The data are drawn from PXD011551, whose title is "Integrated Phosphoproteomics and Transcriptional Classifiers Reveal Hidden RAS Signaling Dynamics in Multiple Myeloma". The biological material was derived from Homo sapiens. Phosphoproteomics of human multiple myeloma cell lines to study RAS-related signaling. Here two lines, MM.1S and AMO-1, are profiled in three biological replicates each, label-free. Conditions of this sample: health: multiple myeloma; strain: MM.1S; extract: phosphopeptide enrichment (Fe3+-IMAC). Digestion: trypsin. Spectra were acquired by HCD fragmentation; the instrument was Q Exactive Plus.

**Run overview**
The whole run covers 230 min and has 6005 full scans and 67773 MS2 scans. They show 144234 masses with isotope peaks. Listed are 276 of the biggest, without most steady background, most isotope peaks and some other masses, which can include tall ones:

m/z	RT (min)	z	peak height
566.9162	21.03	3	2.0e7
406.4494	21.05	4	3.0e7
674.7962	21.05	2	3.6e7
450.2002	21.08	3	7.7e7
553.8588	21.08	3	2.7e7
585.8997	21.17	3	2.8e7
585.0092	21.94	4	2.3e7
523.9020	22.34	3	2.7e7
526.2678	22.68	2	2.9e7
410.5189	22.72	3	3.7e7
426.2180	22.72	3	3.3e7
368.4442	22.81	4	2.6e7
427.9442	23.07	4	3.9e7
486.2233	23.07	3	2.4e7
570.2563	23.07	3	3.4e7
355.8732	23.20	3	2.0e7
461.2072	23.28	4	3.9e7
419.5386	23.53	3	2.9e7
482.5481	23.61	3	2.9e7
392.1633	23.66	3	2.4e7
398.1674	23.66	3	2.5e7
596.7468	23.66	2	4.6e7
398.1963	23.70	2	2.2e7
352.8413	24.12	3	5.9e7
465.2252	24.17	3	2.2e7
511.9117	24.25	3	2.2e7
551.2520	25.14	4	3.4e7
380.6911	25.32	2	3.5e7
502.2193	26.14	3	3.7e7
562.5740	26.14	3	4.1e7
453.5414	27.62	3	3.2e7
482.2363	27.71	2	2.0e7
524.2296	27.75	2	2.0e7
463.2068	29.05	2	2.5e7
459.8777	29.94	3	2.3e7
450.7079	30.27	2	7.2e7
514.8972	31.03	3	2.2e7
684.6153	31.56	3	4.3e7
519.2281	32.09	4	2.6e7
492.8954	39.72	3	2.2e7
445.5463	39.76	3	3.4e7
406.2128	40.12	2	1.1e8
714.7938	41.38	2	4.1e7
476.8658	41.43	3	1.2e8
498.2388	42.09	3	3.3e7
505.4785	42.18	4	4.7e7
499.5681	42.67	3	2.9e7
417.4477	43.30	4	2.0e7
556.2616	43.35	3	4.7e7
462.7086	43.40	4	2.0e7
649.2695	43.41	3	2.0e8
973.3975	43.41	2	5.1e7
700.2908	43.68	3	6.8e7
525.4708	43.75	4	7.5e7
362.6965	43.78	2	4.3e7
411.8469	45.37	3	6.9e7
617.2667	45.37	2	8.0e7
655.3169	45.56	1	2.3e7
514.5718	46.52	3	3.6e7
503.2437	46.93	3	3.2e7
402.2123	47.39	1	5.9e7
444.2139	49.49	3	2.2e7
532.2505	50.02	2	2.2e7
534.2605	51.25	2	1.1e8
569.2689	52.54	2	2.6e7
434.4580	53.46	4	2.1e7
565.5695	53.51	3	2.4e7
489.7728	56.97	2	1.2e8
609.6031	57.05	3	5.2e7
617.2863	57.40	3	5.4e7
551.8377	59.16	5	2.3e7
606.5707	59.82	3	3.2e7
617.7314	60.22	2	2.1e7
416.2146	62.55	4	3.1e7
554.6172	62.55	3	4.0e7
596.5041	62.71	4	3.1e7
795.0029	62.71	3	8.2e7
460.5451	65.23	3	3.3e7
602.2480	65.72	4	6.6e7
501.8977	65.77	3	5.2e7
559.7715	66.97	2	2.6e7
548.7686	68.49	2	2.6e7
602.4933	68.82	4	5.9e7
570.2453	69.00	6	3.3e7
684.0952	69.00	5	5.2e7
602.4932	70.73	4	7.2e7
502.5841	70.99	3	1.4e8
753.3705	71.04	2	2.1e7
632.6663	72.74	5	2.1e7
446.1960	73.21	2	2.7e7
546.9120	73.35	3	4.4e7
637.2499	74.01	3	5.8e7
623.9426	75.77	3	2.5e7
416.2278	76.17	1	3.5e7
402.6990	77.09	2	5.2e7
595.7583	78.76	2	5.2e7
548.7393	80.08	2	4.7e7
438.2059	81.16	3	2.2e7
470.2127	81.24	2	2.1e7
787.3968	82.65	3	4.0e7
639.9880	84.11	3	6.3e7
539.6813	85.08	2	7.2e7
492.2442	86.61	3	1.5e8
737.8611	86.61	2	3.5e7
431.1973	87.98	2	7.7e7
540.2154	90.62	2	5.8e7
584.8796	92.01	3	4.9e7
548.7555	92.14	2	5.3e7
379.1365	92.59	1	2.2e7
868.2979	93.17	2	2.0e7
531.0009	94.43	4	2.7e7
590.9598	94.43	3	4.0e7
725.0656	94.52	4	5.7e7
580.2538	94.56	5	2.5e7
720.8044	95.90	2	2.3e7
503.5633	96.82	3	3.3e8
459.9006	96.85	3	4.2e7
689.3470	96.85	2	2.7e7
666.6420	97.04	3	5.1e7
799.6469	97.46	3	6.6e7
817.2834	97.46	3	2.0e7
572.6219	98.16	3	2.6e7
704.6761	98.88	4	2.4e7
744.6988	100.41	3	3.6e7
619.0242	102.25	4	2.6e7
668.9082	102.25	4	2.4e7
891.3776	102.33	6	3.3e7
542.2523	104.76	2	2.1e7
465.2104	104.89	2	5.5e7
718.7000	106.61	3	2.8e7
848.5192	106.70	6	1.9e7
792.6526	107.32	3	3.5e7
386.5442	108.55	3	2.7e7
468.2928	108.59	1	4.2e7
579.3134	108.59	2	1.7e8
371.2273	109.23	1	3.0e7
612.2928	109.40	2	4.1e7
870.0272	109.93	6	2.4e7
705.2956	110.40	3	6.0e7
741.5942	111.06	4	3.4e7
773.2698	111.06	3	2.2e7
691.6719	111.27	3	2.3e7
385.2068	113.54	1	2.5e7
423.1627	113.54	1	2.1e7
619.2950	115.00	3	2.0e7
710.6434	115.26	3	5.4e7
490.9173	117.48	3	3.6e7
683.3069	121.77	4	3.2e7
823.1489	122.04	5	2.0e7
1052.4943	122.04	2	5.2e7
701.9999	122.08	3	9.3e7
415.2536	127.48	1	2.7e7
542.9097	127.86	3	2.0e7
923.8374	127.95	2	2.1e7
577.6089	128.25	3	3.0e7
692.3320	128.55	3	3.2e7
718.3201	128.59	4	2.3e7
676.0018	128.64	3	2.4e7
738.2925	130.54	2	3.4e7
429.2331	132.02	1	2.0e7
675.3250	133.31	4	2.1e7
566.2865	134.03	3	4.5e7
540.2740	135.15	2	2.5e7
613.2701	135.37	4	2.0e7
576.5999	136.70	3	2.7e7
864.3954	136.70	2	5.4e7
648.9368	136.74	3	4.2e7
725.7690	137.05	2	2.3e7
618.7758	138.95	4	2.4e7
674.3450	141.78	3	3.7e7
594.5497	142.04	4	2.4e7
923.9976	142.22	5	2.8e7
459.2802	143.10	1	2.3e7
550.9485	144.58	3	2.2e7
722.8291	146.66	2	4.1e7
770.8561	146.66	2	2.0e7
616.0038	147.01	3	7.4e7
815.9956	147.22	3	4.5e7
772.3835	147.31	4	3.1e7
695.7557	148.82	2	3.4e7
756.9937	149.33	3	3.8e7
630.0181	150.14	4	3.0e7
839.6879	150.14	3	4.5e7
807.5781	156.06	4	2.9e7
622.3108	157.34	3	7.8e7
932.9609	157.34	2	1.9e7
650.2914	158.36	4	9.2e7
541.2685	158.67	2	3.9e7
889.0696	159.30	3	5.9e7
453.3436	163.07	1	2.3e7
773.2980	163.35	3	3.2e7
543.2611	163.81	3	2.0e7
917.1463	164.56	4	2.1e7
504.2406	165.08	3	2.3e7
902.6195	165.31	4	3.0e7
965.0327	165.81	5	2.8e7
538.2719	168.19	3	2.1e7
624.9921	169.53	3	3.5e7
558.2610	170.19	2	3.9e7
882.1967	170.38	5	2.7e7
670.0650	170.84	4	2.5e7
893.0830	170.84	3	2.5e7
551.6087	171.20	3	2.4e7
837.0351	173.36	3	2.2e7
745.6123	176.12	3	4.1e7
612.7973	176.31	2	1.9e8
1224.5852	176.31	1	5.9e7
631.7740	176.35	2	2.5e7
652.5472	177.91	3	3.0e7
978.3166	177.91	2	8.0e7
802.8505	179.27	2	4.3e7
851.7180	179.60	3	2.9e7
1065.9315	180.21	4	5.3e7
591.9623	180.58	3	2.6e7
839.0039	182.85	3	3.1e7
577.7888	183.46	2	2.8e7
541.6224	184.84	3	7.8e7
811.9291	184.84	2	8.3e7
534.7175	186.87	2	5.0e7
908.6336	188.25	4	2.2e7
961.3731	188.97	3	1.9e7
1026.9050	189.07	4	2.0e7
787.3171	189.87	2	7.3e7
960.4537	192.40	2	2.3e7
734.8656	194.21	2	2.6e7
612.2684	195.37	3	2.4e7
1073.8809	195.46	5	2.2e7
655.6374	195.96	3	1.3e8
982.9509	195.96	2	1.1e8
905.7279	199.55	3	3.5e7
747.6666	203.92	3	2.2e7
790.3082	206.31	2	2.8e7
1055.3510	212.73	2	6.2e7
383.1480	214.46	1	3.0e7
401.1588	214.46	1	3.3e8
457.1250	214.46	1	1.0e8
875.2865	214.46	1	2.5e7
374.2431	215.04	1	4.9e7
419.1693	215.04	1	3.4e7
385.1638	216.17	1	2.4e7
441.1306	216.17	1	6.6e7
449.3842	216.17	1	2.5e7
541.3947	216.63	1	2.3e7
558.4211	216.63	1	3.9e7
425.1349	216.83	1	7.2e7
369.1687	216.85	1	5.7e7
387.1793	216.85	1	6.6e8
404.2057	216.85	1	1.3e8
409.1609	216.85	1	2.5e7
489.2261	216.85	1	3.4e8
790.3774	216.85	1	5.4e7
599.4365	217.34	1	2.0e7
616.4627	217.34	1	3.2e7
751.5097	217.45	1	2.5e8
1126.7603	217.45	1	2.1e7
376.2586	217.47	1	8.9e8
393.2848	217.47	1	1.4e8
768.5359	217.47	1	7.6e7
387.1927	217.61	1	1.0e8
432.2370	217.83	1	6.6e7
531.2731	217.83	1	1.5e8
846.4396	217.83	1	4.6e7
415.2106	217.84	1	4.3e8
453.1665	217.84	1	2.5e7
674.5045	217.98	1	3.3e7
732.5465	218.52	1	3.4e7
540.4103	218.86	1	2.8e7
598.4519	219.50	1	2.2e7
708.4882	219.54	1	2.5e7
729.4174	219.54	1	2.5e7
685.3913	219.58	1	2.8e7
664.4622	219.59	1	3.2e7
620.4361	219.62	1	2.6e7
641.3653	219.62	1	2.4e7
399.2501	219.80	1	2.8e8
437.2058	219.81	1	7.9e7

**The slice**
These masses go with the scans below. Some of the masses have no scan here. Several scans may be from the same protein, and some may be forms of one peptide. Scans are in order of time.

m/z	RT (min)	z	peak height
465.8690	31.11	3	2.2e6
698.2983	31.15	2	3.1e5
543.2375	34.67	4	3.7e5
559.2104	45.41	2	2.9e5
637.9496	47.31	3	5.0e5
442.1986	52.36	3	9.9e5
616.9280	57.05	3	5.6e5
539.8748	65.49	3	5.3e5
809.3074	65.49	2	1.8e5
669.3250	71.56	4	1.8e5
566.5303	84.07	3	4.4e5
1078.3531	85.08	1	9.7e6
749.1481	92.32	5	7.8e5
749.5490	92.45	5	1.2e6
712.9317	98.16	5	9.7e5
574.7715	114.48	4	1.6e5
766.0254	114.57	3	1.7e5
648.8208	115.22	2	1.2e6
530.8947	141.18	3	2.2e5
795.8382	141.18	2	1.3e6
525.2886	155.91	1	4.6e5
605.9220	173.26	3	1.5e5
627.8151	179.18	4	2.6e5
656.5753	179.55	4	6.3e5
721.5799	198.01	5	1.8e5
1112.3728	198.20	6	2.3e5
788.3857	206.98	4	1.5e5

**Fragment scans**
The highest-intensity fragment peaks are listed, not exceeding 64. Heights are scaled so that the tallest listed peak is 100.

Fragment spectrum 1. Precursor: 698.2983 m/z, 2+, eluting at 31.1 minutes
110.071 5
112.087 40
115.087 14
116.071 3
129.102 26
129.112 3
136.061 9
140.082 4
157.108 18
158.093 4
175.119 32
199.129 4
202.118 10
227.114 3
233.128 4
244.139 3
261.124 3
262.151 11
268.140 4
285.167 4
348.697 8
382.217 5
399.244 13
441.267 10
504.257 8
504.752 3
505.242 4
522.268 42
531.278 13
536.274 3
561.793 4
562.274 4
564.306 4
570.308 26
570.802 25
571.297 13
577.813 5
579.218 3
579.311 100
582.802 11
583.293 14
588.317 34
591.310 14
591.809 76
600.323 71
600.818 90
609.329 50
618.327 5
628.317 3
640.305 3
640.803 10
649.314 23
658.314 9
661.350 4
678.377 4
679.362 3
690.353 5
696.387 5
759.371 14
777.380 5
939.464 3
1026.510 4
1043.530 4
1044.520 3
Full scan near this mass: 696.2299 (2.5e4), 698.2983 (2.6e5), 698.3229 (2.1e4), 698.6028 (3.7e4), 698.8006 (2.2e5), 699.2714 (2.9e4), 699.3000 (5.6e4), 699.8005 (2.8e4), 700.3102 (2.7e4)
Putative IDs:
1) RQRS(+79.97)VS(+79.97)PYSR - highly likely
From: Cyclin-dependent kinase 12 (CDK12, Q9NYV4)
Peak assignments: 112.09 [imm(R-NH3)]; 129.11 [a1]; 157.11 [y1-H2O]; 158.09 [y1-NH3]; 175.12 [y1]; 244.14 [y2-H2O]; 262.15 [y2]; 268.14 [b2-NH3]; 285.17 [b2]; 441.27 [b3]; 504.26 [y4-H2O]; 505.24 [y4-NH3]; 522.27 [y4]; 649.31 [prec-H3PO4^2]; 690.35 [y6-H3PO4]

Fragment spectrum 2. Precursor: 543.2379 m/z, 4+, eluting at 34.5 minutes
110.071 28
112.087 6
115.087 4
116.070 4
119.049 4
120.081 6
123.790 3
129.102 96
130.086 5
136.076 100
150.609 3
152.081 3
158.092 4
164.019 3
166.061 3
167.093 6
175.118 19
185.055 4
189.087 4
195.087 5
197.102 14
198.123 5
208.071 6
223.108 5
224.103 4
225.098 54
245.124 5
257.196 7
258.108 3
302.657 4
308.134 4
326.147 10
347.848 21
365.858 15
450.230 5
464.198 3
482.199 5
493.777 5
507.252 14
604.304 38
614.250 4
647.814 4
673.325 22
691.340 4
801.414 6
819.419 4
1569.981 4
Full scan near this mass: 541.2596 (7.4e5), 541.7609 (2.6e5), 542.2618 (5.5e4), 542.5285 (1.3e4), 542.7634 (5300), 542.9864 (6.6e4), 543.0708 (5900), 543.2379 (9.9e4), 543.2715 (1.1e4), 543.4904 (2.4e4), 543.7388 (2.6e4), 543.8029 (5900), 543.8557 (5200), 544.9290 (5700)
Putative IDs:
1) SHTSSNYDS(+79.97)YKKSPGSTSR at M+1 - more likely than not
2) SHTSSNYDSYKKS(+79.97)PGSTSR at M+1 - less likely
From: Cyclin-dependent kinase 12 (CDK12, Q9NYV4)
Peak assignments for the first candidate: 110.07 [imm(H)]; 112.09 [imm(R-NH3)]; 136.08 [imm(Y)]; 158.09 [y1-NH3]; 175.12 [y1]; 189.09 [TS internal]; 197.10 [a2]; 225.10 [b2]; 245.12 [y2-NH3]; 257.20 [KK internal]; 302.66 [y6^2]; 308.13 [b3-H2O]; 326.15 [b3]; 450.23 [y4]; 482.20 [b5-H2O]; 507.25 [y5]; 604.30 [y6]; 614.25 [b6]; 647.81 [y12-H3PO4^2]; 673.33 [y7-H2O]; 691.34 [y7]; 801.41 [y8-H2O]; 819.42 [y8]

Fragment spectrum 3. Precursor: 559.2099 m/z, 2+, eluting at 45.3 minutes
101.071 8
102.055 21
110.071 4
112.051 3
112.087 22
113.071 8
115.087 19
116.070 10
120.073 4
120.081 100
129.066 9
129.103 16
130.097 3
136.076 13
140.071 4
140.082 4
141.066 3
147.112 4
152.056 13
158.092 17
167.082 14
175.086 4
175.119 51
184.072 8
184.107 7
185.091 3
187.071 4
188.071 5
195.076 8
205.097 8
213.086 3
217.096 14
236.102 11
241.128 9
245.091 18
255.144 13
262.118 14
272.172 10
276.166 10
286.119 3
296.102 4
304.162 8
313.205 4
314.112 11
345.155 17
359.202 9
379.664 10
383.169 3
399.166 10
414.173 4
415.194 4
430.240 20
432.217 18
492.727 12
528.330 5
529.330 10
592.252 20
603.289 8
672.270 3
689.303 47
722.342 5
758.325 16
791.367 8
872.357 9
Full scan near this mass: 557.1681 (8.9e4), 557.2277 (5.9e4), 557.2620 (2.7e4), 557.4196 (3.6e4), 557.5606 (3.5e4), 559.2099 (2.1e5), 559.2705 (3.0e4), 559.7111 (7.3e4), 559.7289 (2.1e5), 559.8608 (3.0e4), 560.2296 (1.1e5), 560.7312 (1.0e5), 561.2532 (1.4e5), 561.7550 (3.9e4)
Putative IDs:
1) FNS(+79.97)PC(+57.02)QER - almost certain
From: Inactive histone-lysine N-methyltransferase 2E (KMT2E, Q8IZD2)
Peak assignments: 101.07 [imm(Q)]; 102.06 [imm(E)]; 112.09 [imm(R-NH3)]; 120.08 [imm(F)]; 158.09 [y1-NH3]; 175.12 [y1]; 245.09 [b2-NH3]; 262.12 [b2]; 304.16 [y2]; 345.16 [y5^2]; 379.66 [y6-H3PO4^2]; 415.19 [y3-NH3]; 432.22 [y3]; 592.25 [y4]; 672.27 [y5-NH3]; 689.30 [y5]; 758.33 [y6-H3PO4]

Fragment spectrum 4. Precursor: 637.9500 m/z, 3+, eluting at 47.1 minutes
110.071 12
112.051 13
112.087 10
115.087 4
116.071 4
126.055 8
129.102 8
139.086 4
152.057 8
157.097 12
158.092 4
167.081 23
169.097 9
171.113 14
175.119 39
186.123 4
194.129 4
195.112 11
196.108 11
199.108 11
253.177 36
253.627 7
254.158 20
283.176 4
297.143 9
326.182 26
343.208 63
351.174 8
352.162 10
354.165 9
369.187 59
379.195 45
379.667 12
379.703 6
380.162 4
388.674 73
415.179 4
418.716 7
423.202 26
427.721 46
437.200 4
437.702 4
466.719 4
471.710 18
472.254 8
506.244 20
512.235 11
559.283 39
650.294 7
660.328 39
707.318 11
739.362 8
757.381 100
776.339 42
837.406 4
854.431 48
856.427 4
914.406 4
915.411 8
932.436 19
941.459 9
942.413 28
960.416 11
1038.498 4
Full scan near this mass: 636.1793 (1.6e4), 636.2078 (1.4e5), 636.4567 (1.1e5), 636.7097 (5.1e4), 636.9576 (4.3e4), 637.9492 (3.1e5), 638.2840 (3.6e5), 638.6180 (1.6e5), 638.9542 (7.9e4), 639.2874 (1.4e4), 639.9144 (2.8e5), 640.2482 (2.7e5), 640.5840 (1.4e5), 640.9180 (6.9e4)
Putative IDs:
1) RPDHSGGS(+79.97)PSPPTSEPAR - almost certain
From: Smad nuclear-interacting protein 1 (SNIP1, Q8TAD8)
Peak assignments: 110.07 [imm(H)]; 112.09 [imm(R-NH3)]; 158.09 [y1-NH3]; 169.10 [PA internal]; 171.11 [PT-CO internal]; 175.12 [y1]; 195.11 [PP internal]; 199.11 [PT internal]; 253.63 [b4^2]; 254.16 [b2]; 297.14 [b5^2]; 326.18 [y3-NH3]; 343.21 [y3]; 351.17 [b3-H2O]; 352.16 [b3-NH3]; 354.17 [b7^2]; 369.19 [b3]; 379.20 [y7^2]; 388.67 [b8-H3PO4^2]; 415.18 [PTSE internal]; 418.72 [y8-H2O^2]; 427.72 [y8^2]; 437.20 [b9-H3PO4^2]; 437.70 [b9-H3PO4^2+i]; 472.25 [y4]; 506.24 [b4]; 512.24 [PPTSE internal]; 559.28 [y5]; 650.29 [b6]; 660.33 [y6]; 707.32 [b7]; 739.36 [y7-H2O]; 757.38 [y7]; 776.34 [b8-H3PO4]; 837.41 [y8-NH3]; 854.43 [y8]; 941.46 [y9]; 960.42 [b10-H3PO4]

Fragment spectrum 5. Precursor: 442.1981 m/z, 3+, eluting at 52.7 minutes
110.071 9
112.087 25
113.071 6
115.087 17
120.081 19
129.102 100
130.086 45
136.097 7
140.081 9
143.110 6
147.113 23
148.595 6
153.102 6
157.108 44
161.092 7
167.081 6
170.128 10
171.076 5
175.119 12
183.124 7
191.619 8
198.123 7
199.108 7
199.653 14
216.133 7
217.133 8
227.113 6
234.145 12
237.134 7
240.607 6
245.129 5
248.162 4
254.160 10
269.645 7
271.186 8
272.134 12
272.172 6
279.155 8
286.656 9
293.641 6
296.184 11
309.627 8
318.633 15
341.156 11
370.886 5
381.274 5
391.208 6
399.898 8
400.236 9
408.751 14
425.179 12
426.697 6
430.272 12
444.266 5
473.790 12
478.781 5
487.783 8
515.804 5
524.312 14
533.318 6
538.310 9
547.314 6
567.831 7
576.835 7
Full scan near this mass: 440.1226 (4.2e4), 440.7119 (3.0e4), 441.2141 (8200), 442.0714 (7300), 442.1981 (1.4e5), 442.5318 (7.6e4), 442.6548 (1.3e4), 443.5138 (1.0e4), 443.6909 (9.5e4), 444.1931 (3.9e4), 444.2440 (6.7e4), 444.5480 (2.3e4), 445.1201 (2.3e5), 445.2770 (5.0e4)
Putative IDs:
1) RRS(+79.97)SS(+79.97)PFLSK - about even
2) RRSS(+79.97)S(+79.97)PFLSK - less likely
3) RRS(+79.97)S(+79.97)SPFLSK - less likely
From: Cyclin-dependent kinase 12 (CDK12, Q9NYV4)
Peak assignments for the first candidate: 112.09 [imm(R-NH3)]; 120.08 [imm(F)]; 129.10 [y1-H2O]; 130.09 [y1-NH3]; 147.11 [y1]; 148.60 [b2-NH3^2]; 157.11 [b2^2]; 191.62 [b3-H3PO4^2]; 216.13 [y2-H2O]; 234.15 [y2]; 240.61 [b3^2]; 318.63 [b5-H3PO4^2]

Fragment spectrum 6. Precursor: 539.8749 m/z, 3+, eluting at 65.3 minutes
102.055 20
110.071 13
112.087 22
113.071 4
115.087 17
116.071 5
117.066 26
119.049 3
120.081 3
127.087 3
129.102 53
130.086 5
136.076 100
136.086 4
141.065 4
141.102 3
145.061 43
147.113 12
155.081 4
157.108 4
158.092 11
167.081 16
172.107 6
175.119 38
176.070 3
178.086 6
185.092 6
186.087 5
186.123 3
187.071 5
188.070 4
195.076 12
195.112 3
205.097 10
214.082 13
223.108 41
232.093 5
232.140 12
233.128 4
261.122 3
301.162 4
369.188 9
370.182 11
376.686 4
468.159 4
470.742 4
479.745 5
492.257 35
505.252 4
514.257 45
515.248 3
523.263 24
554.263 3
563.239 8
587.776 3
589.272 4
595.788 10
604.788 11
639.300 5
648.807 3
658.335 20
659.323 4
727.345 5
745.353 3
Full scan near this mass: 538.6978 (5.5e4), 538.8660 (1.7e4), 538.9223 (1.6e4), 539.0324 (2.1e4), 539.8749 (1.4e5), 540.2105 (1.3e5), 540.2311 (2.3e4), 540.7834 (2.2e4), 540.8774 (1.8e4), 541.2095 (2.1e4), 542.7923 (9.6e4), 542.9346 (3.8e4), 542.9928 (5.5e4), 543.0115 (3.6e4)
Putative IDs:
1) SGS(+79.97)YSGRSPS(+79.97)PYGR - about even
2) SGSY(+79.97)SGRSPS(+79.97)PYGR - less likely
3) S(+79.97)GSYSGRSPS(+79.97)PYGR - less likely
4) SGS(+79.97)YSGRS(+79.97)PSPYGR - less likely
From: Cyclin-dependent kinase 12 (CDK12, Q9NYV4)
Peak assignments for the first candidate: 112.09 [imm(R-NH3)]; 117.07 [a2]; 136.08 [imm(Y)]; 145.06 [b2]; 157.11 [y1-H2O]; 158.09 [y1-NH3]; 167.08 [SP-H2O internal]; 175.12 [y1]; 185.09 [SP internal]; 214.08 [b3-H3PO4]; 232.14 [y2]; 233.13 [PY-CO internal]; 261.12 [PY internal]; 301.16 [SGR internal]; 479.75 [y9-H3PO4^2]; 492.26 [y4]; 523.26 [y10-H3PO4^2]; 563.24 [y10-H2O^2]; 604.79 [y11-H3PO4^2]; 658.34 [y6-H3PO4]; 745.35 [y7-H3PO4]

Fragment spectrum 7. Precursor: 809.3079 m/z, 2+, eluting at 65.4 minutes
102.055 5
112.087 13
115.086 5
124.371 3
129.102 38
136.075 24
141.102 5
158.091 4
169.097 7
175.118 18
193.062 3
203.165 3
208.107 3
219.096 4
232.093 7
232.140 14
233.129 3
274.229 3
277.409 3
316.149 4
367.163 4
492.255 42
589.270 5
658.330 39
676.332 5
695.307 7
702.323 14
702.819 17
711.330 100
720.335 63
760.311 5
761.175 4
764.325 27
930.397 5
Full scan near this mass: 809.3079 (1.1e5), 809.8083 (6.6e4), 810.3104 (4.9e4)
Putative IDs:
1) SGSYSGRS(+79.97)PS(+79.97)PYGR - highly likely
From: Cyclin-dependent kinase 12 (CDK12, Q9NYV4)
Peak assignments: 112.09 [imm(R-NH3)]; 136.08 [imm(Y)]; 158.09 [y1-NH3]; 175.12 [y1]; 232.09 [b3]; 232.14 [y2]; 492.26 [y4]; 658.33 [y6-H3PO4]; 695.31 [b7]; 760.31 [prec-H3PO4^2]; 764.33 [b8-H3PO4]

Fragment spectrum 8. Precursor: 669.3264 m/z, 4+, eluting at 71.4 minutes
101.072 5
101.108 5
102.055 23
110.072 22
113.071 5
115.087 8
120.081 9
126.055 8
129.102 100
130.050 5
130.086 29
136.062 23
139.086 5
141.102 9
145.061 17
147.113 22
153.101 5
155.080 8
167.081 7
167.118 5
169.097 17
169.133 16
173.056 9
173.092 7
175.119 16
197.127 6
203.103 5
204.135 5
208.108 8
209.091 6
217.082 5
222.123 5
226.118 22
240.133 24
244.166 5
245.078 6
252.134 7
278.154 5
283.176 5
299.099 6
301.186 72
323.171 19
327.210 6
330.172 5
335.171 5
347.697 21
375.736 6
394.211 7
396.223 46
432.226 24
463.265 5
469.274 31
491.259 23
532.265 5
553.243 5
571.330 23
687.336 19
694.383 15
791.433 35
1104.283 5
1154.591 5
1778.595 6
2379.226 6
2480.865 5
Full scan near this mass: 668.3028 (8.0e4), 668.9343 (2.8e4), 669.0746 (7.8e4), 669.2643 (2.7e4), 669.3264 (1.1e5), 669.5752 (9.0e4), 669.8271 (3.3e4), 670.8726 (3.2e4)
Putative IDs:
1) KETTSGTSTEPVKNSS(+79.97)PAPPQPAPGK at M+1 - less likely
2) KETTSGTSTEPVKNS(+79.97)SPAPPQPAPGK at M+1 - less likely
3) KETTS(+79.97)GTSTEPVKNSSPAPPQPAPGK at M+1 - less likely
From: Cyclin-dependent kinase 12 (CDK12, Q9NYV4), if the peptide is right
Peak assignments for the first candidate: 101.07 [imm(Q)]; 101.11 [a1]; 102.06 [imm(E)]; 129.10 [y1-H2O]; 130.09 [y1-NH3]; 147.11 [y1]; 204.14 [y2]; 226.12 [APG internal]; 240.13 [b2-H2O]; 283.18 [y3-H2O]; 301.19 [y3]; 323.17 [PPQ internal]; 347.70 [y7^2]; 396.22 [y8^2]; 469.27 [y5]; 491.26 [PAPPQ internal]; 687.34 [b7-H2O]; 694.38 [y7]; 791.43 [y8]

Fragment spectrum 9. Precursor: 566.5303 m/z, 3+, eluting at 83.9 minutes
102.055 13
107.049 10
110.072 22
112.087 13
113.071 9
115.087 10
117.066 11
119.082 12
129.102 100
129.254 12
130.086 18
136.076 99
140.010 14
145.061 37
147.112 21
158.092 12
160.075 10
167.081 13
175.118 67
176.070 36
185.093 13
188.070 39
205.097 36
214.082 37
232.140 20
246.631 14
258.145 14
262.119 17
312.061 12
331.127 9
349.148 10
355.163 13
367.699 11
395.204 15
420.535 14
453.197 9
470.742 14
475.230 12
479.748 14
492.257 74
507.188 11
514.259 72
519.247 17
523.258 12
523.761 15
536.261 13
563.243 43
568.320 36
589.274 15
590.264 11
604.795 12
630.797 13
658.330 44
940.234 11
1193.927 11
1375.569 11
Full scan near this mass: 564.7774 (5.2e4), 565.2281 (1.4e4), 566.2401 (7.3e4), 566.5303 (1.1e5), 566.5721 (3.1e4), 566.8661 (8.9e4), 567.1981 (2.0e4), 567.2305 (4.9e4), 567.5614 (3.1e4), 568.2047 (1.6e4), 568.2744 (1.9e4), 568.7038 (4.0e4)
Relative to scan 7, this peptide measures about 79.97 Da heavier. Recurring here: that scan's y1, y2 and y4. Moved by the same mass: that scan's b3 to 312.06.
Putative IDs:
1) SGS(+79.97)YS(+79.97)GRSPS(+79.97)PYGR - about even
2) SGS(+79.97)YSGRS(+79.97)PS(+79.97)PYGR - less likely
3) S(+79.97)GSYS(+79.97)GRSPS(+79.97)PYGR - less likely
4) SGS(+79.97)YS(+79.97)GRS(+79.97)PSPYGR - less likely
From: Cyclin-dependent kinase 12 (CDK12, Q9NYV4)
Peak assignments for the first candidate: 112.09 [imm(R-NH3)]; 117.07 [a2]; 136.08 [imm(Y)]; 145.06 [b2]; 158.09 [y1-NH3]; 175.12 [y1]; 214.08 [b3-H3PO4]; 232.14 [y2]; 246.63 [y4^2]; 312.06 [b3]; 395.20 [y3]; 475.23 [y4-NH3]; 479.75 [y9-H3PO4^2]; 492.26 [y4]; 563.24 [y10-H3PO4^2]; 658.33 [y6-H3PO4]

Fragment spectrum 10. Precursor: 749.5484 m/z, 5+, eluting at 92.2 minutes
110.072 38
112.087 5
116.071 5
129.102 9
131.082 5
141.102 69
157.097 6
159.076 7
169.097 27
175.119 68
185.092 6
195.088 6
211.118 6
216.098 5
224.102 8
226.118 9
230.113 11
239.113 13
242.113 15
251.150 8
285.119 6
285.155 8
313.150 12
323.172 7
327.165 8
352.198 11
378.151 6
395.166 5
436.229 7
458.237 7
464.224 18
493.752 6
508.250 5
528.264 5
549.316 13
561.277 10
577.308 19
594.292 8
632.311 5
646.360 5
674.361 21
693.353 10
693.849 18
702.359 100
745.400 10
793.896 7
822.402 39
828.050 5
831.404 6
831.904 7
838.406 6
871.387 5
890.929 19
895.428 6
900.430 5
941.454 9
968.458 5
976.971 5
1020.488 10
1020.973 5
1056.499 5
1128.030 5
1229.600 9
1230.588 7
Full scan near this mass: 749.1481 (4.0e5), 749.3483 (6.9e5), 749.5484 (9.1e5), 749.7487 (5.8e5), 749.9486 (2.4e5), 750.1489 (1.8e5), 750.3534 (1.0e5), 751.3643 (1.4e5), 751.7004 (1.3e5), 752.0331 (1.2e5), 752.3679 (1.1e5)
Putative IDs:
1) APPQTHLPSGASSGTGSASATHGGGS(+79.97)PPGTRGPGASVHDR at M+2 - highly likely
From: Large proline-rich protein BAG6 (BAG6, P46379)
Peak assignments: 110.07 [imm(H)]; 112.09 [imm(R-NH3)]; 131.08 [AS-CO internal]; 141.10 [a2]; 157.10 [PS-CO internal]; 159.08 [AS internal]; 169.10 [b2]; 175.12 [y1]; 185.09 [PS internal]; 195.09 [HG internal]; 211.12 [TH-CO internal]; 216.10 [SGA internal]; 224.10 [PSG-H2O internal]; 226.12 [PQ internal]; 230.11 [QT internal]; 239.11 [TH internal]; 242.11 [PSG internal]; 251.15 [HL internal]; 313.15 [PSGA internal]; 323.17 [PPQ internal]; 327.17 [PQT internal]; 352.20 [THL internal]; 436.23 [y13^3]; 464.22 [PQTH internal]; 493.75 [b10^2]; 561.28 [PPQTH internal]; 577.31 [PQTHL internal]; 632.31 [b6]; 674.36 [PPQTHL internal]; 693.35 [y14-H2O^2]; 693.85 [y14-NH3^2]; 702.36 [y14^2]; 745.40 [b7]; 793.90 [b18-H2O^2]; 822.40 [y18-H3PO4^2]; 838.41 [y8]; 871.39 [y18^2]; 890.93 [y19-H3PO4^2]; 895.43 [y9]; 941.45 [y20-H3PO4^2]; 976.97 [y21-H3PO4^2]; 1020.49 [b23-H2O^2]; 1020.97 [b23-NH3^2]; 1128.03 [y25-H3PO4^2]

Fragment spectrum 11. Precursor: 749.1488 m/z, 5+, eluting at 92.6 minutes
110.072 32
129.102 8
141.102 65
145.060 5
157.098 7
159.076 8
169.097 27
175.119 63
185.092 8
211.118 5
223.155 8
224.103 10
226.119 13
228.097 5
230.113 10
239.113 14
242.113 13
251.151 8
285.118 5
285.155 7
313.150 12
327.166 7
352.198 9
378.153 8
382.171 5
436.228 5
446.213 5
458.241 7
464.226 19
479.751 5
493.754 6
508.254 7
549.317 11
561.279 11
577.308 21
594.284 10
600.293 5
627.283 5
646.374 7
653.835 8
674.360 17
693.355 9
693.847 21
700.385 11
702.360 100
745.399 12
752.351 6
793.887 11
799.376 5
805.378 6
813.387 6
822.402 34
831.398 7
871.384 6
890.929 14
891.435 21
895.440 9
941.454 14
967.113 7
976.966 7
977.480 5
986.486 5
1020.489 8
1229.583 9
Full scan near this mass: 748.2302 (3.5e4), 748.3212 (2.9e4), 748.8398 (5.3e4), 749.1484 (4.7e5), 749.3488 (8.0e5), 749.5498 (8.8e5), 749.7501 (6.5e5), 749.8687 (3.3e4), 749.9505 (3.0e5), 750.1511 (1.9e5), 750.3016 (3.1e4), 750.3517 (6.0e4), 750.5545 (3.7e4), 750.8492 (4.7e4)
Putative IDs:
1) APPQTHLPSGASSGTGSASATHGGGS(+79.97)PPGTRGPGASVHDR - highly likely
From: Large proline-rich protein BAG6 (BAG6, P46379)
Peak assignments: 110.07 [imm(H)]; 141.10 [a2]; 145.06 [SG internal]; 157.10 [PS-CO internal]; 159.08 [AS internal]; 169.10 [b2]; 175.12 [y1]; 185.09 [PS internal]; 211.12 [TH-CO internal]; 223.16 [HL-CO internal]; 224.10 [PSG-H2O internal]; 226.12 [PQ internal]; 230.11 [QT internal]; 239.11 [TH internal]; 242.11 [PSG internal]; 251.15 [HL internal]; 313.15 [PSGA internal]; 327.17 [PQT internal]; 352.20 [THL internal]; 436.23 [y13^3]; 464.23 [PQTH internal]; 493.75 [b10^2]; 561.28 [PPQTH internal]; 577.31 [PQTHL internal]; 653.84 [y13^2]; 674.36 [PPQTHL internal]; 693.36 [y14-H2O^2]; 693.85 [y14-NH3^2]; 702.36 [y14^2]; 745.40 [b7]; 793.89 [b18-H2O^2]; 822.40 [y18-H3PO4^2]; 871.38 [y18^2]; 890.93 [y19-H3PO4^2]; 891.44 [y19-H3PO4^2+i]; 895.44 [y9]; 941.45 [y20-H3PO4^2]; 976.97 [y21-H3PO4^2]; 1020.49 [b23-H2O^2]

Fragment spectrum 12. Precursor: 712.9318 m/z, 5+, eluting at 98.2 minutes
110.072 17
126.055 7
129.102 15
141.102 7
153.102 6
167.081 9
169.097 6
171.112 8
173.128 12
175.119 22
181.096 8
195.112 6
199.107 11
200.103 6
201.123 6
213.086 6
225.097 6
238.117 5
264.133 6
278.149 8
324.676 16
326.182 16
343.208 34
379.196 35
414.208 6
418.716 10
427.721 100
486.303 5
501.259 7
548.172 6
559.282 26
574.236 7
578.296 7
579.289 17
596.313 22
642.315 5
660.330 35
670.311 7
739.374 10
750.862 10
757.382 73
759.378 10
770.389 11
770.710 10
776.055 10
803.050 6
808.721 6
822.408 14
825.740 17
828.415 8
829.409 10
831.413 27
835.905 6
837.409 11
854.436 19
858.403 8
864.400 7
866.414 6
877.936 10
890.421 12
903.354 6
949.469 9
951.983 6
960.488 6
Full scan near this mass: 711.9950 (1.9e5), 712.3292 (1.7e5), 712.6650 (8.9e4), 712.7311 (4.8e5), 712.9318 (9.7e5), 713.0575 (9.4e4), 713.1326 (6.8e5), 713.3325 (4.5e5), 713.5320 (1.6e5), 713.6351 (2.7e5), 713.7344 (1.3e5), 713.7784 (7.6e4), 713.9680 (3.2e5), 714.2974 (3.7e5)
Putative IDs:
1) QERLS(+79.97)PEVAPPAHRRPDHSGGS(+79.97)PSPPTSEPAR at M+1 - about even
2) QERLS(+79.97)PEVAPPAHRRPDHSGGSPS(+79.97)PPTSEPAR at M+1 - less likely
3) QERLS(+79.97)PEVAPPAHRRPDHS(+79.97)GGSPSPPTSEPAR at M+1 - less likely
From: Smad nuclear-interacting protein 1 (SNIP1, Q8TAD8)
Peak assignments for the first candidate: 110.07 [imm(H)]; 141.10 [AP-CO internal]; 169.10 [AP internal]; 171.11 [VA internal]; 175.12 [y1]; 181.10 [PT-H2O internal]; 195.11 [PP internal]; 199.11 [PT internal]; 213.09 [PD internal]; 225.10 [HS internal]; 326.18 [y3-NH3]; 343.21 [y3]; 379.20 [y7^2]; 414.21 [b3]; 418.72 [y8-H2O^2]; 427.72 [y8^2]; 559.28 [y5]; 596.31 [b5-H3PO4]; 642.32 [y6-H2O]; 660.33 [y6]; 739.37 [y7-H2O]; 757.38 [y7]; 822.41 [b7-H3PO4]; 837.41 [y8-NH3]; 854.44 [y8]; 903.35 [b7-NH3]

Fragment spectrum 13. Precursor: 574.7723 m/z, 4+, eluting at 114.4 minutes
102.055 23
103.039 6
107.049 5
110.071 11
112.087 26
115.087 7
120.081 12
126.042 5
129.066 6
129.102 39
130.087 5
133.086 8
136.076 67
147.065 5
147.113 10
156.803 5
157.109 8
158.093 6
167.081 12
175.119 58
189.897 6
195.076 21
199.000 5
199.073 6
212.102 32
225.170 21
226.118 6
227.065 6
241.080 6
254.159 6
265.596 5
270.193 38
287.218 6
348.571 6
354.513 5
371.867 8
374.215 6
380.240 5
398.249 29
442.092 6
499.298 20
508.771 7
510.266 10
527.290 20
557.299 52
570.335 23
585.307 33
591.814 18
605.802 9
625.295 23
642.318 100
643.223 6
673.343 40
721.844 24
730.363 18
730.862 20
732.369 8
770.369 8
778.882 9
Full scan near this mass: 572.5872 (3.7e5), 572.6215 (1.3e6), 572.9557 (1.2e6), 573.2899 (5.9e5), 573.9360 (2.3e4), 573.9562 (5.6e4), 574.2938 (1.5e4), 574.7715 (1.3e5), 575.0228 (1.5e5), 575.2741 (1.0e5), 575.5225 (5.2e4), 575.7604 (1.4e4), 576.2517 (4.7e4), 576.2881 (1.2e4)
Putative IDs:
1) RLQEDPNYS(+79.97)PQRFPNAQR - almost certain
From: Large proline-rich protein BAG6 (BAG6, P46379)
Peak assignments: 102.06 [imm(E)]; 112.09 [imm(R-NH3)]; 120.08 [imm(F)]; 136.08 [imm(Y)]; 157.11 [y1-H2O]; 158.09 [y1-NH3]; 175.12 [y1]; 212.10 [PN internal]; 226.12 [PQ internal]; 270.19 [b2]; 371.87 [y9^3]; 374.22 [y3]; 380.24 [b3-H2O]; 398.25 [b3]; 499.30 [a4]; 508.77 [y8^2]; 510.27 [b4-NH3]; 527.29 [b4]; 557.30 [y9^2]; 585.31 [y5]; 591.81 [y10-H3PO4^2]; 625.30 [b5-NH3]; 642.32 [b5]; 673.34 [y11-H3PO4^2]; 730.36 [y12-H3PO4^2]; 730.86 [y12-H3PO4^2+i]; 732.37 [y6]; 778.88 [y13-H3PO4^2]

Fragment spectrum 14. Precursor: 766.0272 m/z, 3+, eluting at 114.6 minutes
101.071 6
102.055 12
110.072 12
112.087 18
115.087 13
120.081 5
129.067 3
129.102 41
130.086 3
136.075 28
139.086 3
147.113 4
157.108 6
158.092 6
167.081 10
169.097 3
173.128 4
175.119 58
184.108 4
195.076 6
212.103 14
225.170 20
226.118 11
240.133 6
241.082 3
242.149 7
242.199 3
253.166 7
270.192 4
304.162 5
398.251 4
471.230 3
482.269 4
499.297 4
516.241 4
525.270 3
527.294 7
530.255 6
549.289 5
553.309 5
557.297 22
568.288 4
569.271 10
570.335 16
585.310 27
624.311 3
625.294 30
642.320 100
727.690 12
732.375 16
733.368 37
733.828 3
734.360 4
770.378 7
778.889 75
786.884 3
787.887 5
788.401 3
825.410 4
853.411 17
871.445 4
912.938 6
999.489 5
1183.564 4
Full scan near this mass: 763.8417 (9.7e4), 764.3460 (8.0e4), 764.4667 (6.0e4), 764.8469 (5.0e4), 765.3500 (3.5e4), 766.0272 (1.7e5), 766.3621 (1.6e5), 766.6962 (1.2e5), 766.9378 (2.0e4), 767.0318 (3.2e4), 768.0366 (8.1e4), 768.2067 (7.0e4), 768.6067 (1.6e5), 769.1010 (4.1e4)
Same neutral mass as scan 13, at another charge and at about the same time. Recurring here: scan 13's b2, b3, b4, b5, y1, y5, y6 and y9^2.
Putative IDs:
1) RLQEDPNYS(+79.97)PQRFPNAQR - almost certain
From: Large proline-rich protein BAG6 (BAG6, P46379)
Peak assignments: 101.07 [imm(Q)]; 102.06 [imm(E)]; 112.09 [imm(R-NH3)]; 120.08 [imm(F)]; 136.08 [imm(Y)]; 157.11 [y1-H2O]; 158.09 [y1-NH3]; 175.12 [y1]; 184.11 [PN-CO internal]; 212.10 [PN internal]; 226.12 [PQ internal]; 242.15 [LQ internal]; 242.20 [a2]; 253.17 [b2-NH3]; 270.19 [b2]; 398.25 [b3]; 471.23 [y4-NH3]; 499.30 [a4]; 527.29 [b4]; 557.30 [y9^2]; 568.29 [y5-NH3]; 585.31 [y5]; 624.31 [b5-H2O]; 625.29 [b5-NH3]; 642.32 [b5]; 732.38 [y6]; 733.37 [prec-H3PO4^3]; 778.89 [y13-H3PO4^2]; 853.41 [b7]; 871.45 [y7-NH3]; 912.94 [b15-H3PO4^2]

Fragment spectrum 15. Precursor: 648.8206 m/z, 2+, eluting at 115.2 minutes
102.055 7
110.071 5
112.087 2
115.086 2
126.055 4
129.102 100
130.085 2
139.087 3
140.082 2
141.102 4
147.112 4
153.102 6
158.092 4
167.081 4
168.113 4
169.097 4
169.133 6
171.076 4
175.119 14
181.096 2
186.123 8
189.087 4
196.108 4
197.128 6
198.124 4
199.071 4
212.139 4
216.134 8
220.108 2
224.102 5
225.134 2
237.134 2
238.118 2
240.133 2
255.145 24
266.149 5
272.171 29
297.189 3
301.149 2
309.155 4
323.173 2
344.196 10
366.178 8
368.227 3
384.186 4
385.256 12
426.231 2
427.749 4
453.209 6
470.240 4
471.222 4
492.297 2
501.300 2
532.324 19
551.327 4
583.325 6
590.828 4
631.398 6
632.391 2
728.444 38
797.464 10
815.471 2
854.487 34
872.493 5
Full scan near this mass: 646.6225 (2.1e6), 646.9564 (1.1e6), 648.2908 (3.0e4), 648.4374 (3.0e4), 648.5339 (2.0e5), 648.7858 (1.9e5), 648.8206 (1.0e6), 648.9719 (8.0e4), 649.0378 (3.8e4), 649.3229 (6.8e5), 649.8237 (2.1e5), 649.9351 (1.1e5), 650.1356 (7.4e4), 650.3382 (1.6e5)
Putative IDs:
1) ESKGS(+79.97)PVFLPR - about even
2) ES(+79.97)KGSPVFLPR - about even
From: Cyclin-dependent kinase 12 (CDK12, Q9NYV4)
Peak assignments for the first candidate: 102.06 [a1]; 112.09 [imm(R-NH3)]; 158.09 [y1-NH3]; 169.13 [PV-CO internal]; 175.12 [y1]; 186.12 [KG internal]; 189.09 [a2]; 197.13 [PV internal]; 198.12 [SK-H2O internal]; 199.07 [b2-H2O]; 216.13 [SK internal]; 255.15 [y2-NH3]; 272.17 [y2]; 344.20 [PVF internal]; 368.23 [y3-NH3]; 384.19 [b4-H2O]; 385.26 [y3]; 427.75 [y8-H3PO4^2]; 471.22 [b5-H3PO4]; 532.32 [y4]; 728.44 [y6]; 797.46 [y7-H3PO4]; 854.49 [y8-H3PO4]

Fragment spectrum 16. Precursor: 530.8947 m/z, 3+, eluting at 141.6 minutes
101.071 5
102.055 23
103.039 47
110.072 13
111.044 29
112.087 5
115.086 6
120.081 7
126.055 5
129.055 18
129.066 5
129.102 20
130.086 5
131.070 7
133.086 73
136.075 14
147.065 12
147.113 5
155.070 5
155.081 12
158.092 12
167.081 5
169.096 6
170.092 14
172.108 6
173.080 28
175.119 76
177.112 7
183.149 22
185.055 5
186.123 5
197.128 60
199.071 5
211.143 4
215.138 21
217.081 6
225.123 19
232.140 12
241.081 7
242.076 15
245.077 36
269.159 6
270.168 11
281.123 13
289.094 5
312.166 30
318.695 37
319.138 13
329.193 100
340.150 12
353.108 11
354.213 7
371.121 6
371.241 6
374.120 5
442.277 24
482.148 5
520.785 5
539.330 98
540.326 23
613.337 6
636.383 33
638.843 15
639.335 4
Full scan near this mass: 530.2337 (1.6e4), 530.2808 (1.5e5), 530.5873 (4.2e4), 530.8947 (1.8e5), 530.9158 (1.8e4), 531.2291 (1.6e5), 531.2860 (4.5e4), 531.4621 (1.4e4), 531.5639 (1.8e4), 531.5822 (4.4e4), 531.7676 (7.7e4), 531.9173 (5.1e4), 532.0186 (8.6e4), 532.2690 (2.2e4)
Putative IDs:
1) ELDEEGS(+79.97)DPPLPGR - highly likely
From: Protein cholesin (CHLSN, Q9BRJ6)
Peak assignments: 102.06 [a1]; 112.09 [imm(R-NH3)]; 155.08 [PG internal]; 158.09 [y1-NH3]; 175.12 [y1]; 183.15 [PL-CO internal]; 211.14 [PL internal]; 215.14 [a2]; 217.08 [DE-CO internal]; 225.12 [b2-H2O]; 232.14 [y2]; 245.08 [DE internal]; 270.17 [y5^2]; 312.17 [y3-NH3]; 318.70 [y6^2]; 329.19 [y3]; 340.15 [b3-H2O]; 374.12 [DEE internal]; 442.28 [y4]; 539.33 [y5]; 636.38 [y6]

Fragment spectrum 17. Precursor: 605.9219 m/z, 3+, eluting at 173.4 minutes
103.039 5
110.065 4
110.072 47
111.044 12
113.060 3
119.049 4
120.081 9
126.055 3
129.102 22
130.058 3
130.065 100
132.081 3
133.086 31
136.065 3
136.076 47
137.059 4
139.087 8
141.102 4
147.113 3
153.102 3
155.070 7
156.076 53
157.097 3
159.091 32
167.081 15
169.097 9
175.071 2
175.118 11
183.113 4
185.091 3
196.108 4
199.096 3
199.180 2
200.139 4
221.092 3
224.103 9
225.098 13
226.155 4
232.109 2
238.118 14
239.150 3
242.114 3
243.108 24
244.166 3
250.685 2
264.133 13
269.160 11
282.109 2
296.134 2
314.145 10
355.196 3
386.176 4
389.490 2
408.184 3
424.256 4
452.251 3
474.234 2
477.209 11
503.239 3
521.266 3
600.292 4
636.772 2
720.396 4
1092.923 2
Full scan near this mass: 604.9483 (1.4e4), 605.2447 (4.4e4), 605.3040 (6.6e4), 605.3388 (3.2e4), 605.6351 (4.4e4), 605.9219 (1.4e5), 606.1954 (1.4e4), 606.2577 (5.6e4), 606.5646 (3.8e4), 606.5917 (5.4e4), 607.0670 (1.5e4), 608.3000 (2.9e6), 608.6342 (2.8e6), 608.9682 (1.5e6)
Putative IDs:
1) KAS(+79.97)PPSGLWS(+79.97)PAYASH - more likely than not
2) KASPPS(+79.97)GLWS(+79.97)PAYASH - less likely
From: Nuclear pore membrane glycoprotein 210 (NUP210, Q8TEM1)
Peak assignments for the first candidate: 110.07 [imm(H)]; 136.08 [imm(Y)]; 141.10 [PA-CO internal]; 156.08 [y1]; 157.10 [PS-CO internal]; 159.09 [imm(W)]; 167.08 [PS-H2O internal]; 169.10 [PA internal]; 183.11 [b2-NH3]; 185.09 [PS internal]; 200.14 [b2]; 224.10 [PSG-H2O internal]; 225.10 [y2-H2O]; 242.11 [PSG internal]; 243.11 [y2]; 269.16 [b3-H3PO4]; 296.13 [y3-H2O]; 314.15 [y3]; 355.20 [PSGL internal]; 452.25 [PPSGL internal]; 477.21 [y4]; 720.40 [b8-H3PO4]

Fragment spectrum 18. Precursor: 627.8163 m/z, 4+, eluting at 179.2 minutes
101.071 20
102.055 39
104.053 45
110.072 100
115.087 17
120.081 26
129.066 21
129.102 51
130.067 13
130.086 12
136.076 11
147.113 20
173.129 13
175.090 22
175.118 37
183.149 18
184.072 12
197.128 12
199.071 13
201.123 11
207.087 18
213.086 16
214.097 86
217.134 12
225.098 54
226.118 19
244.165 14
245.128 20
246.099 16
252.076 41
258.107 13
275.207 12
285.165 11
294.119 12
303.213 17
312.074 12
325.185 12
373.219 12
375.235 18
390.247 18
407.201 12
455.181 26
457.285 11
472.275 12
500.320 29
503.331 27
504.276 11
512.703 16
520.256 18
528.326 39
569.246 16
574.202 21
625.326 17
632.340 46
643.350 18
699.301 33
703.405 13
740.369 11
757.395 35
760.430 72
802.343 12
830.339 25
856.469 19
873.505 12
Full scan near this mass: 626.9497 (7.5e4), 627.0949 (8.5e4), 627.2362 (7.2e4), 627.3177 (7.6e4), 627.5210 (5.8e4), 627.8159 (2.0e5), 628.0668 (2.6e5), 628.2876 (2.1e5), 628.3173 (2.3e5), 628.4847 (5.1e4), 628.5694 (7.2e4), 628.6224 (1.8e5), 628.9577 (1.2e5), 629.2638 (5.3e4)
Putative IDs:
1) HSS(+79.97)IS(+79.97)PVRLPLNSSLGAELSRK - highly likely
2) HS(+79.97)SIS(+79.97)PVRLPLNSSLGAELSRK - less likely
From: Cyclin-dependent kinase 12 (CDK12, Q9NYV4)
Peak assignments for the first candidate: 102.06 [imm(E)]; 110.07 [imm(H)]; 129.10 [y1-H2O]; 130.09 [y1-NH3]; 147.11 [y1]; 207.09 [b2-H2O]; 225.10 [b2]; 258.11 [GAE internal]; 294.12 [b3-H3PO4]; 303.21 [y2]; 325.19 [PLN internal]; 373.22 [y3-NH3]; 390.25 [y3]; 407.20 [b4-H3PO4]; 503.33 [y4]; 512.70 [b8^2]; 520.26 [b9-H3PO4^2]; 569.25 [b9^2]; 574.20 [b5-H3PO4]; 625.33 [b11-H3PO4^2]; 703.41 [y6]; 760.43 [y7]

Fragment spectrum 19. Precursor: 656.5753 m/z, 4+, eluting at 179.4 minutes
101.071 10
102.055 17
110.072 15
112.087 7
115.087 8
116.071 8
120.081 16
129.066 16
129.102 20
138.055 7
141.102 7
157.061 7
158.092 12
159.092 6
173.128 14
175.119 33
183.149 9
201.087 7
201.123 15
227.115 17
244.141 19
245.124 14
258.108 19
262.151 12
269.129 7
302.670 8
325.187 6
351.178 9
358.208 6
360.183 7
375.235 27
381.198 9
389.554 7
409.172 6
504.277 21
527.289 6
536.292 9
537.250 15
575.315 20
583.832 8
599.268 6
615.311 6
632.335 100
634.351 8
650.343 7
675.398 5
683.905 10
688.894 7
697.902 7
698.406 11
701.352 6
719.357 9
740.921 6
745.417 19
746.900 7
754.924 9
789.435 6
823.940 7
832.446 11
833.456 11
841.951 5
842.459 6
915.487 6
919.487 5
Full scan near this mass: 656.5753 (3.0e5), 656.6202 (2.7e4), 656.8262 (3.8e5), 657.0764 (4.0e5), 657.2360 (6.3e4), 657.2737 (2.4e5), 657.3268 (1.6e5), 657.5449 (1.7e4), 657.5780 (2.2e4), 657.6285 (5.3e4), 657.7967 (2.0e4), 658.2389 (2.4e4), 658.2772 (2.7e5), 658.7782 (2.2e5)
Putative IDs:
1) SRHSS(+79.97)IS(+79.97)PVRLPLNSSLGAELSR - about even
2) SRHS(+79.97)SIS(+79.97)PVRLPLNSSLGAELSR - about even
From: Cyclin-dependent kinase 12 (CDK12, Q9NYV4)
Peak assignments for the first candidate: 101.07 [GA-CO internal]; 102.06 [imm(E)]; 110.07 [imm(H)]; 112.09 [imm(R-NH3)]; 129.07 [GA internal]; 158.09 [y1-NH3]; 173.13 [SL-CO internal]; 175.12 [y1]; 201.09 [AE internal]; 201.12 [SL internal]; 227.12 [b2-NH3]; 244.14 [b2]; 245.12 [y2-NH3]; 258.11 [GAE internal]; 262.15 [y2]; 269.13 [b5-H3PO4^2]; 325.19 [PLN internal]; 358.21 [y3-NH3]; 375.24 [y3]; 381.20 [b3]; 409.17 [b7-H3PO4^2]; 504.28 [y4]; 537.25 [b5-H3PO4]; 575.32 [y5]; 615.31 [y6-NH3]; 632.34 [y6]; 650.34 [b6-H3PO4]; 719.36 [y19^3]; 745.42 [y7]; 746.90 [b13-H3PO4^2]; 832.45 [y8]; 833.46 [y8+i]; 919.49 [y9]

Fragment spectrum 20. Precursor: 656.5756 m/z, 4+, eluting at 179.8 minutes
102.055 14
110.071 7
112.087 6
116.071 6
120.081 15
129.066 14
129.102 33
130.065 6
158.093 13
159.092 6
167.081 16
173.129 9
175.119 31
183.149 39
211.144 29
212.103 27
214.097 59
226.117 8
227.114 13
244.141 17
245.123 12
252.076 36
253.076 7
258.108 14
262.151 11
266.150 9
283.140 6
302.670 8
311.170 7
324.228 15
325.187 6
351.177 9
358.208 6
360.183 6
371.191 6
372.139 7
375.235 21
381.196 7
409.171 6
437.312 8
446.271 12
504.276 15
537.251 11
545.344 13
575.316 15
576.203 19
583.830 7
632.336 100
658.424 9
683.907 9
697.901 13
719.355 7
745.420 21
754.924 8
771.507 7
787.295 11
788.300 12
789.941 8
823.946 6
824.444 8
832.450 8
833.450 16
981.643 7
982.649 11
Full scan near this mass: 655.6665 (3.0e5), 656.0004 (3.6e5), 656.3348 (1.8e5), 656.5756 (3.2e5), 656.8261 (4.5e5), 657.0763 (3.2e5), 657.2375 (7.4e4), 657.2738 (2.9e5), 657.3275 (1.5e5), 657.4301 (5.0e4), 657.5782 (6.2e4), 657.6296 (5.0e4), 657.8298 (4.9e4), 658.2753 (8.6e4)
Putative IDs:
1) SRHS(+79.97)SIS(+79.97)PVRLPLNSSLGAELSR - about even
2) SRHSS(+79.97)IS(+79.97)PVRLPLNSSLGAELSR - about even
From: Cyclin-dependent kinase 12 (CDK12, Q9NYV4)
Peak assignments for the first candidate: 102.06 [imm(E)]; 110.07 [imm(H)]; 112.09 [imm(R-NH3)]; 158.09 [y1-NH3]; 175.12 [y1]; 227.11 [b2-NH3]; 244.14 [b2]; 245.12 [y2-NH3]; 258.11 [GAE internal]; 262.15 [y2]; 324.23 [LPL internal]; 325.19 [PLN internal]; 358.21 [y3-NH3]; 371.19 [LGAE internal]; 375.24 [y3]; 381.20 [b3]; 409.17 [b7-H3PO4^2]; 504.28 [y4]; 537.25 [b5-H3PO4]; 575.32 [y5]; 632.34 [y6]; 745.42 [y7]; 832.45 [y8]

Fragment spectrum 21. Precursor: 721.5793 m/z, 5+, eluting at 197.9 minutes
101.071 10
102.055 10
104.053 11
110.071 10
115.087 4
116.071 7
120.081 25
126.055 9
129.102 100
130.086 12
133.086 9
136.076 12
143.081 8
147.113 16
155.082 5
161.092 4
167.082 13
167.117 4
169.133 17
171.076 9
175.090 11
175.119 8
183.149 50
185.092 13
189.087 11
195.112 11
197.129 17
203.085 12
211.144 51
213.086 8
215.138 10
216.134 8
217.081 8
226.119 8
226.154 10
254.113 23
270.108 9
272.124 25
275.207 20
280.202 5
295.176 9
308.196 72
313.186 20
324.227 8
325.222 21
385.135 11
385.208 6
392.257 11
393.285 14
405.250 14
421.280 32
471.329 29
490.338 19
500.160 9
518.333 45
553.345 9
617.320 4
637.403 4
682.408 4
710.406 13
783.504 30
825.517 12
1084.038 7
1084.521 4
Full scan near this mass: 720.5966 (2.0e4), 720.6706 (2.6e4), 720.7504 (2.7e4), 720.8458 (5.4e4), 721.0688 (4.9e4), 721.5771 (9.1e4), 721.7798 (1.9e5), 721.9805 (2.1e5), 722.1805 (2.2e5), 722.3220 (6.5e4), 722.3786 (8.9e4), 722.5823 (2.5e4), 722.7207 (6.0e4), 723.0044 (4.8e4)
Putative IDs:
1) TSTLPPLPLPPLLPGDDDMDS(+79.97)PKETLPSKPVKK - about even
2) TSTLPPLPLPPLLPGDDDMDSPKET(+79.97)LPSKPVKK - less likely
From: Cyclin-dependent kinase 12 (CDK12, Q9NYV4), if the peptide is right
Peak assignments for the first candidate: 102.06 [imm(E)]; 104.05 [imm(M)]; 129.10 [y1-H2O]; 130.09 [y1-NH3]; 147.11 [y1]; 161.09 [a2]; 171.08 [b2-H2O]; 189.09 [b2]; 272.12 [b3-H2O]; 275.21 [y2]; 385.21 [b4-H2O]; 392.26 [y7^2]; 471.33 [y4]; 682.41 [a7]; 710.41 [b7]; 783.50 [y7]

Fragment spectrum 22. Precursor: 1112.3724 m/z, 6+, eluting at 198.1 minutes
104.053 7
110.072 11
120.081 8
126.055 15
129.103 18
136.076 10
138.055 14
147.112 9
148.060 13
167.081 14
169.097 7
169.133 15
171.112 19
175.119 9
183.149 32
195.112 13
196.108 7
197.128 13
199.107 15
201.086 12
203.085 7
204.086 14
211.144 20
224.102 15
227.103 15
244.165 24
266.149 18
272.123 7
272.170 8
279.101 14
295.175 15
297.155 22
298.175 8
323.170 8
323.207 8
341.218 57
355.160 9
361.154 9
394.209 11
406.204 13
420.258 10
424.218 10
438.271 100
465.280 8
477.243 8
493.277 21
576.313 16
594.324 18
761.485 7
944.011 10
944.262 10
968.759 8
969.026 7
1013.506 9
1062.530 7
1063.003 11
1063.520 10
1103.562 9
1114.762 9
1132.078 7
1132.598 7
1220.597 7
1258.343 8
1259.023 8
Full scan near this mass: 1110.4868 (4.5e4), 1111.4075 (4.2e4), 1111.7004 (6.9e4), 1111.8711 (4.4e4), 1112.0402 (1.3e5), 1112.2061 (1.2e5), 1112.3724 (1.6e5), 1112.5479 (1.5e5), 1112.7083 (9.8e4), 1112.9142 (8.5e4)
Putative IDs: unassigned

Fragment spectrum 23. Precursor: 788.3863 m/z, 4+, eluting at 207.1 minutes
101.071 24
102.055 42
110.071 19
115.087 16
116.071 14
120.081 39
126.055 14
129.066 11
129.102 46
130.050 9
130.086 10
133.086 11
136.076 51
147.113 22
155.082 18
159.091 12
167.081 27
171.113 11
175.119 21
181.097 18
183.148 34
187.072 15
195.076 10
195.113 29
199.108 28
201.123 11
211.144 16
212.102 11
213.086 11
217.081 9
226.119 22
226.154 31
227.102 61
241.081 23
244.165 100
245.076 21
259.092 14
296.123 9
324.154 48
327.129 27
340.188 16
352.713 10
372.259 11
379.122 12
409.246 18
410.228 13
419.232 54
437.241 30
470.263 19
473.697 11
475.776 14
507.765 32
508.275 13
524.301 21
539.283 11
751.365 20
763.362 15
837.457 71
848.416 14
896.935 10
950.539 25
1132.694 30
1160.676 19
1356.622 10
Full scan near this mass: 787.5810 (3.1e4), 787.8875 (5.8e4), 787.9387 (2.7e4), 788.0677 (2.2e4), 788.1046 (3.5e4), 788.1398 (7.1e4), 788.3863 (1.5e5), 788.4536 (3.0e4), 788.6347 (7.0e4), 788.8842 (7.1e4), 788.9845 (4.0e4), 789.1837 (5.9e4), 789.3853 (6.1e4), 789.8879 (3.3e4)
Putative IDs:
1) TRHLLTDLPLPPELPGGDLS(+79.97)PPDS(+79.97)PEPK at M+2 - highly likely
From: Cyclin-dependent kinase 12 (CDK12, Q9NYV4)
Peak assignments: 102.06 [imm(E)]; 110.07 [imm(H)]; 129.10 [y1-H2O]; 130.09 [y1-NH3]; 147.11 [y1]; 212.10 [PGG internal]; 226.15 [y2-H2O]; 244.17 [y2]; 324.15 [PPE internal]; 327.13 [PGGD internal]; 340.19 [PEL internal]; 352.71 [b6-H2O^2]; 410.23 [b7-H2O^2]; 419.23 [b7^2]; 437.24 [LPPE internal]; 470.26 [y4]; 473.70 [y8^2]; 475.78 [b8^2]; 524.30 [b9^2]; 539.28 [y5-H3PO4]; 751.37 [y7-H3PO4]; 837.46 [b7]; 848.42 [y8-H3PO4]; 950.54 [b8]; 1160.68 [b10]

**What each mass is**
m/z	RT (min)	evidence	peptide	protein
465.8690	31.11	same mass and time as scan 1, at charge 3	RQRS(+79.97)VS(+79.97)PYSR	CDK12
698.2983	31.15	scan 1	RQRS(+79.97)VS(+79.97)PYSR	CDK12
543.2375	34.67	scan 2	SHTSSNYDS(+79.97)YKKSPGSTSR at M+1 (site uncertain)	CDK12
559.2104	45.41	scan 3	FNS(+79.97)PC(+57.02)QER	KMT2E
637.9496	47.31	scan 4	RPDHSGGS(+79.97)PSPPTSEPAR	SNIP1
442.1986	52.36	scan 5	RRS(+79.97)SS(+79.97)PFLSK (site uncertain)	CDK12
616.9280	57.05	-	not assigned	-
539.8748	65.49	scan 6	SGS(+79.97)YSGRSPS(+79.97)PYGR (site uncertain)	CDK12
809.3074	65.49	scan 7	SGSYSGRS(+79.97)PS(+79.97)PYGR	CDK12
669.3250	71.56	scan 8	KETTSGTSTEPVKNSS(+79.97)PAPPQPAPGK at M+1 (only a guess)	CDK12, if the peptide is right
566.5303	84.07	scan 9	SGS(+79.97)YS(+79.97)GRSPS(+79.97)PYGR (site uncertain)	CDK12
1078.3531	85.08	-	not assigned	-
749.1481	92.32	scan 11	APPQTHLPSGASSGTGSASATHGGGS(+79.97)PPGTRGPGASVHDR	BAG6
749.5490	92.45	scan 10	APPQTHLPSGASSGTGSASATHGGGS(+79.97)PPGTRGPGASVHDR at M+2	BAG6
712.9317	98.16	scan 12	QERLS(+79.97)PEVAPPAHRRPDHSGGS(+79.97)PSPPTSEPAR at M+1 (site uncertain)	SNIP1
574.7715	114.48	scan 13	RLQEDPNYS(+79.97)PQRFPNAQR	BAG6
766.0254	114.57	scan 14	RLQEDPNYS(+79.97)PQRFPNAQR	BAG6
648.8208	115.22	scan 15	ESKGS(+79.97)PVFLPR (site uncertain)	CDK12
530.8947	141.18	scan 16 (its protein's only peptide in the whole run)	ELDEEGS(+79.97)DPPLPGR	CHLSN (rests on one peptide)
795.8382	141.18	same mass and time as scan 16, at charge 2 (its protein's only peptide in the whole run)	ELDEEGS(+79.97)DPPLPGR	CHLSN (rests on one peptide)
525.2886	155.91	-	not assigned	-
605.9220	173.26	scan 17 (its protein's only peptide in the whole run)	KAS(+79.97)PPSGLWS(+79.97)PAYASH (site uncertain)	NUP210 (rests on one peptide)
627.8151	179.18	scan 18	HSS(+79.97)IS(+79.97)PVRLPLNSSLGAELSRK (site uncertain)	CDK12
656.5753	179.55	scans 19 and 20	SRHSS(+79.97)IS(+79.97)PVRLPLNSSLGAELSR (site uncertain)	CDK12
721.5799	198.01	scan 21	TSTLPPLPLPPLLPGDDDMDS(+79.97)PKETLPSKPVKK (uncertain)	CDK12, if the peptide is right
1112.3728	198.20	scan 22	not assigned	-
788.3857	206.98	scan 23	TRHLLTDLPLPPELPGGDLS(+79.97)PPDS(+79.97)PEPK at M+2	CDK12

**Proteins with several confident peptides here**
- Scans 1, 2, 5, 6, 7, 9, 15, 18, 19, 20 and 23: 8 peptides of Cyclin-dependent kinase 12 (CDK12, Q9NYV4). These scans cover residues 253-271, 298-307, 316-339, 379-402, 419-429 and 662-689 of its 1490 residues. Scans 8 and 21 may belong here too.
- Scans 4 and 12: 2 peptides of Smad nuclear-interacting protein 1 (SNIP1, Q8TAD8). These scans cover residues 31-62 of its 396 residues.
- Scans 10, 11, 13 and 14: 2 peptides of Large proline-rich protein BAG6 (BAG6, P46379). These scans cover residues 88-127 and 1109-1126 of its 1132 residues.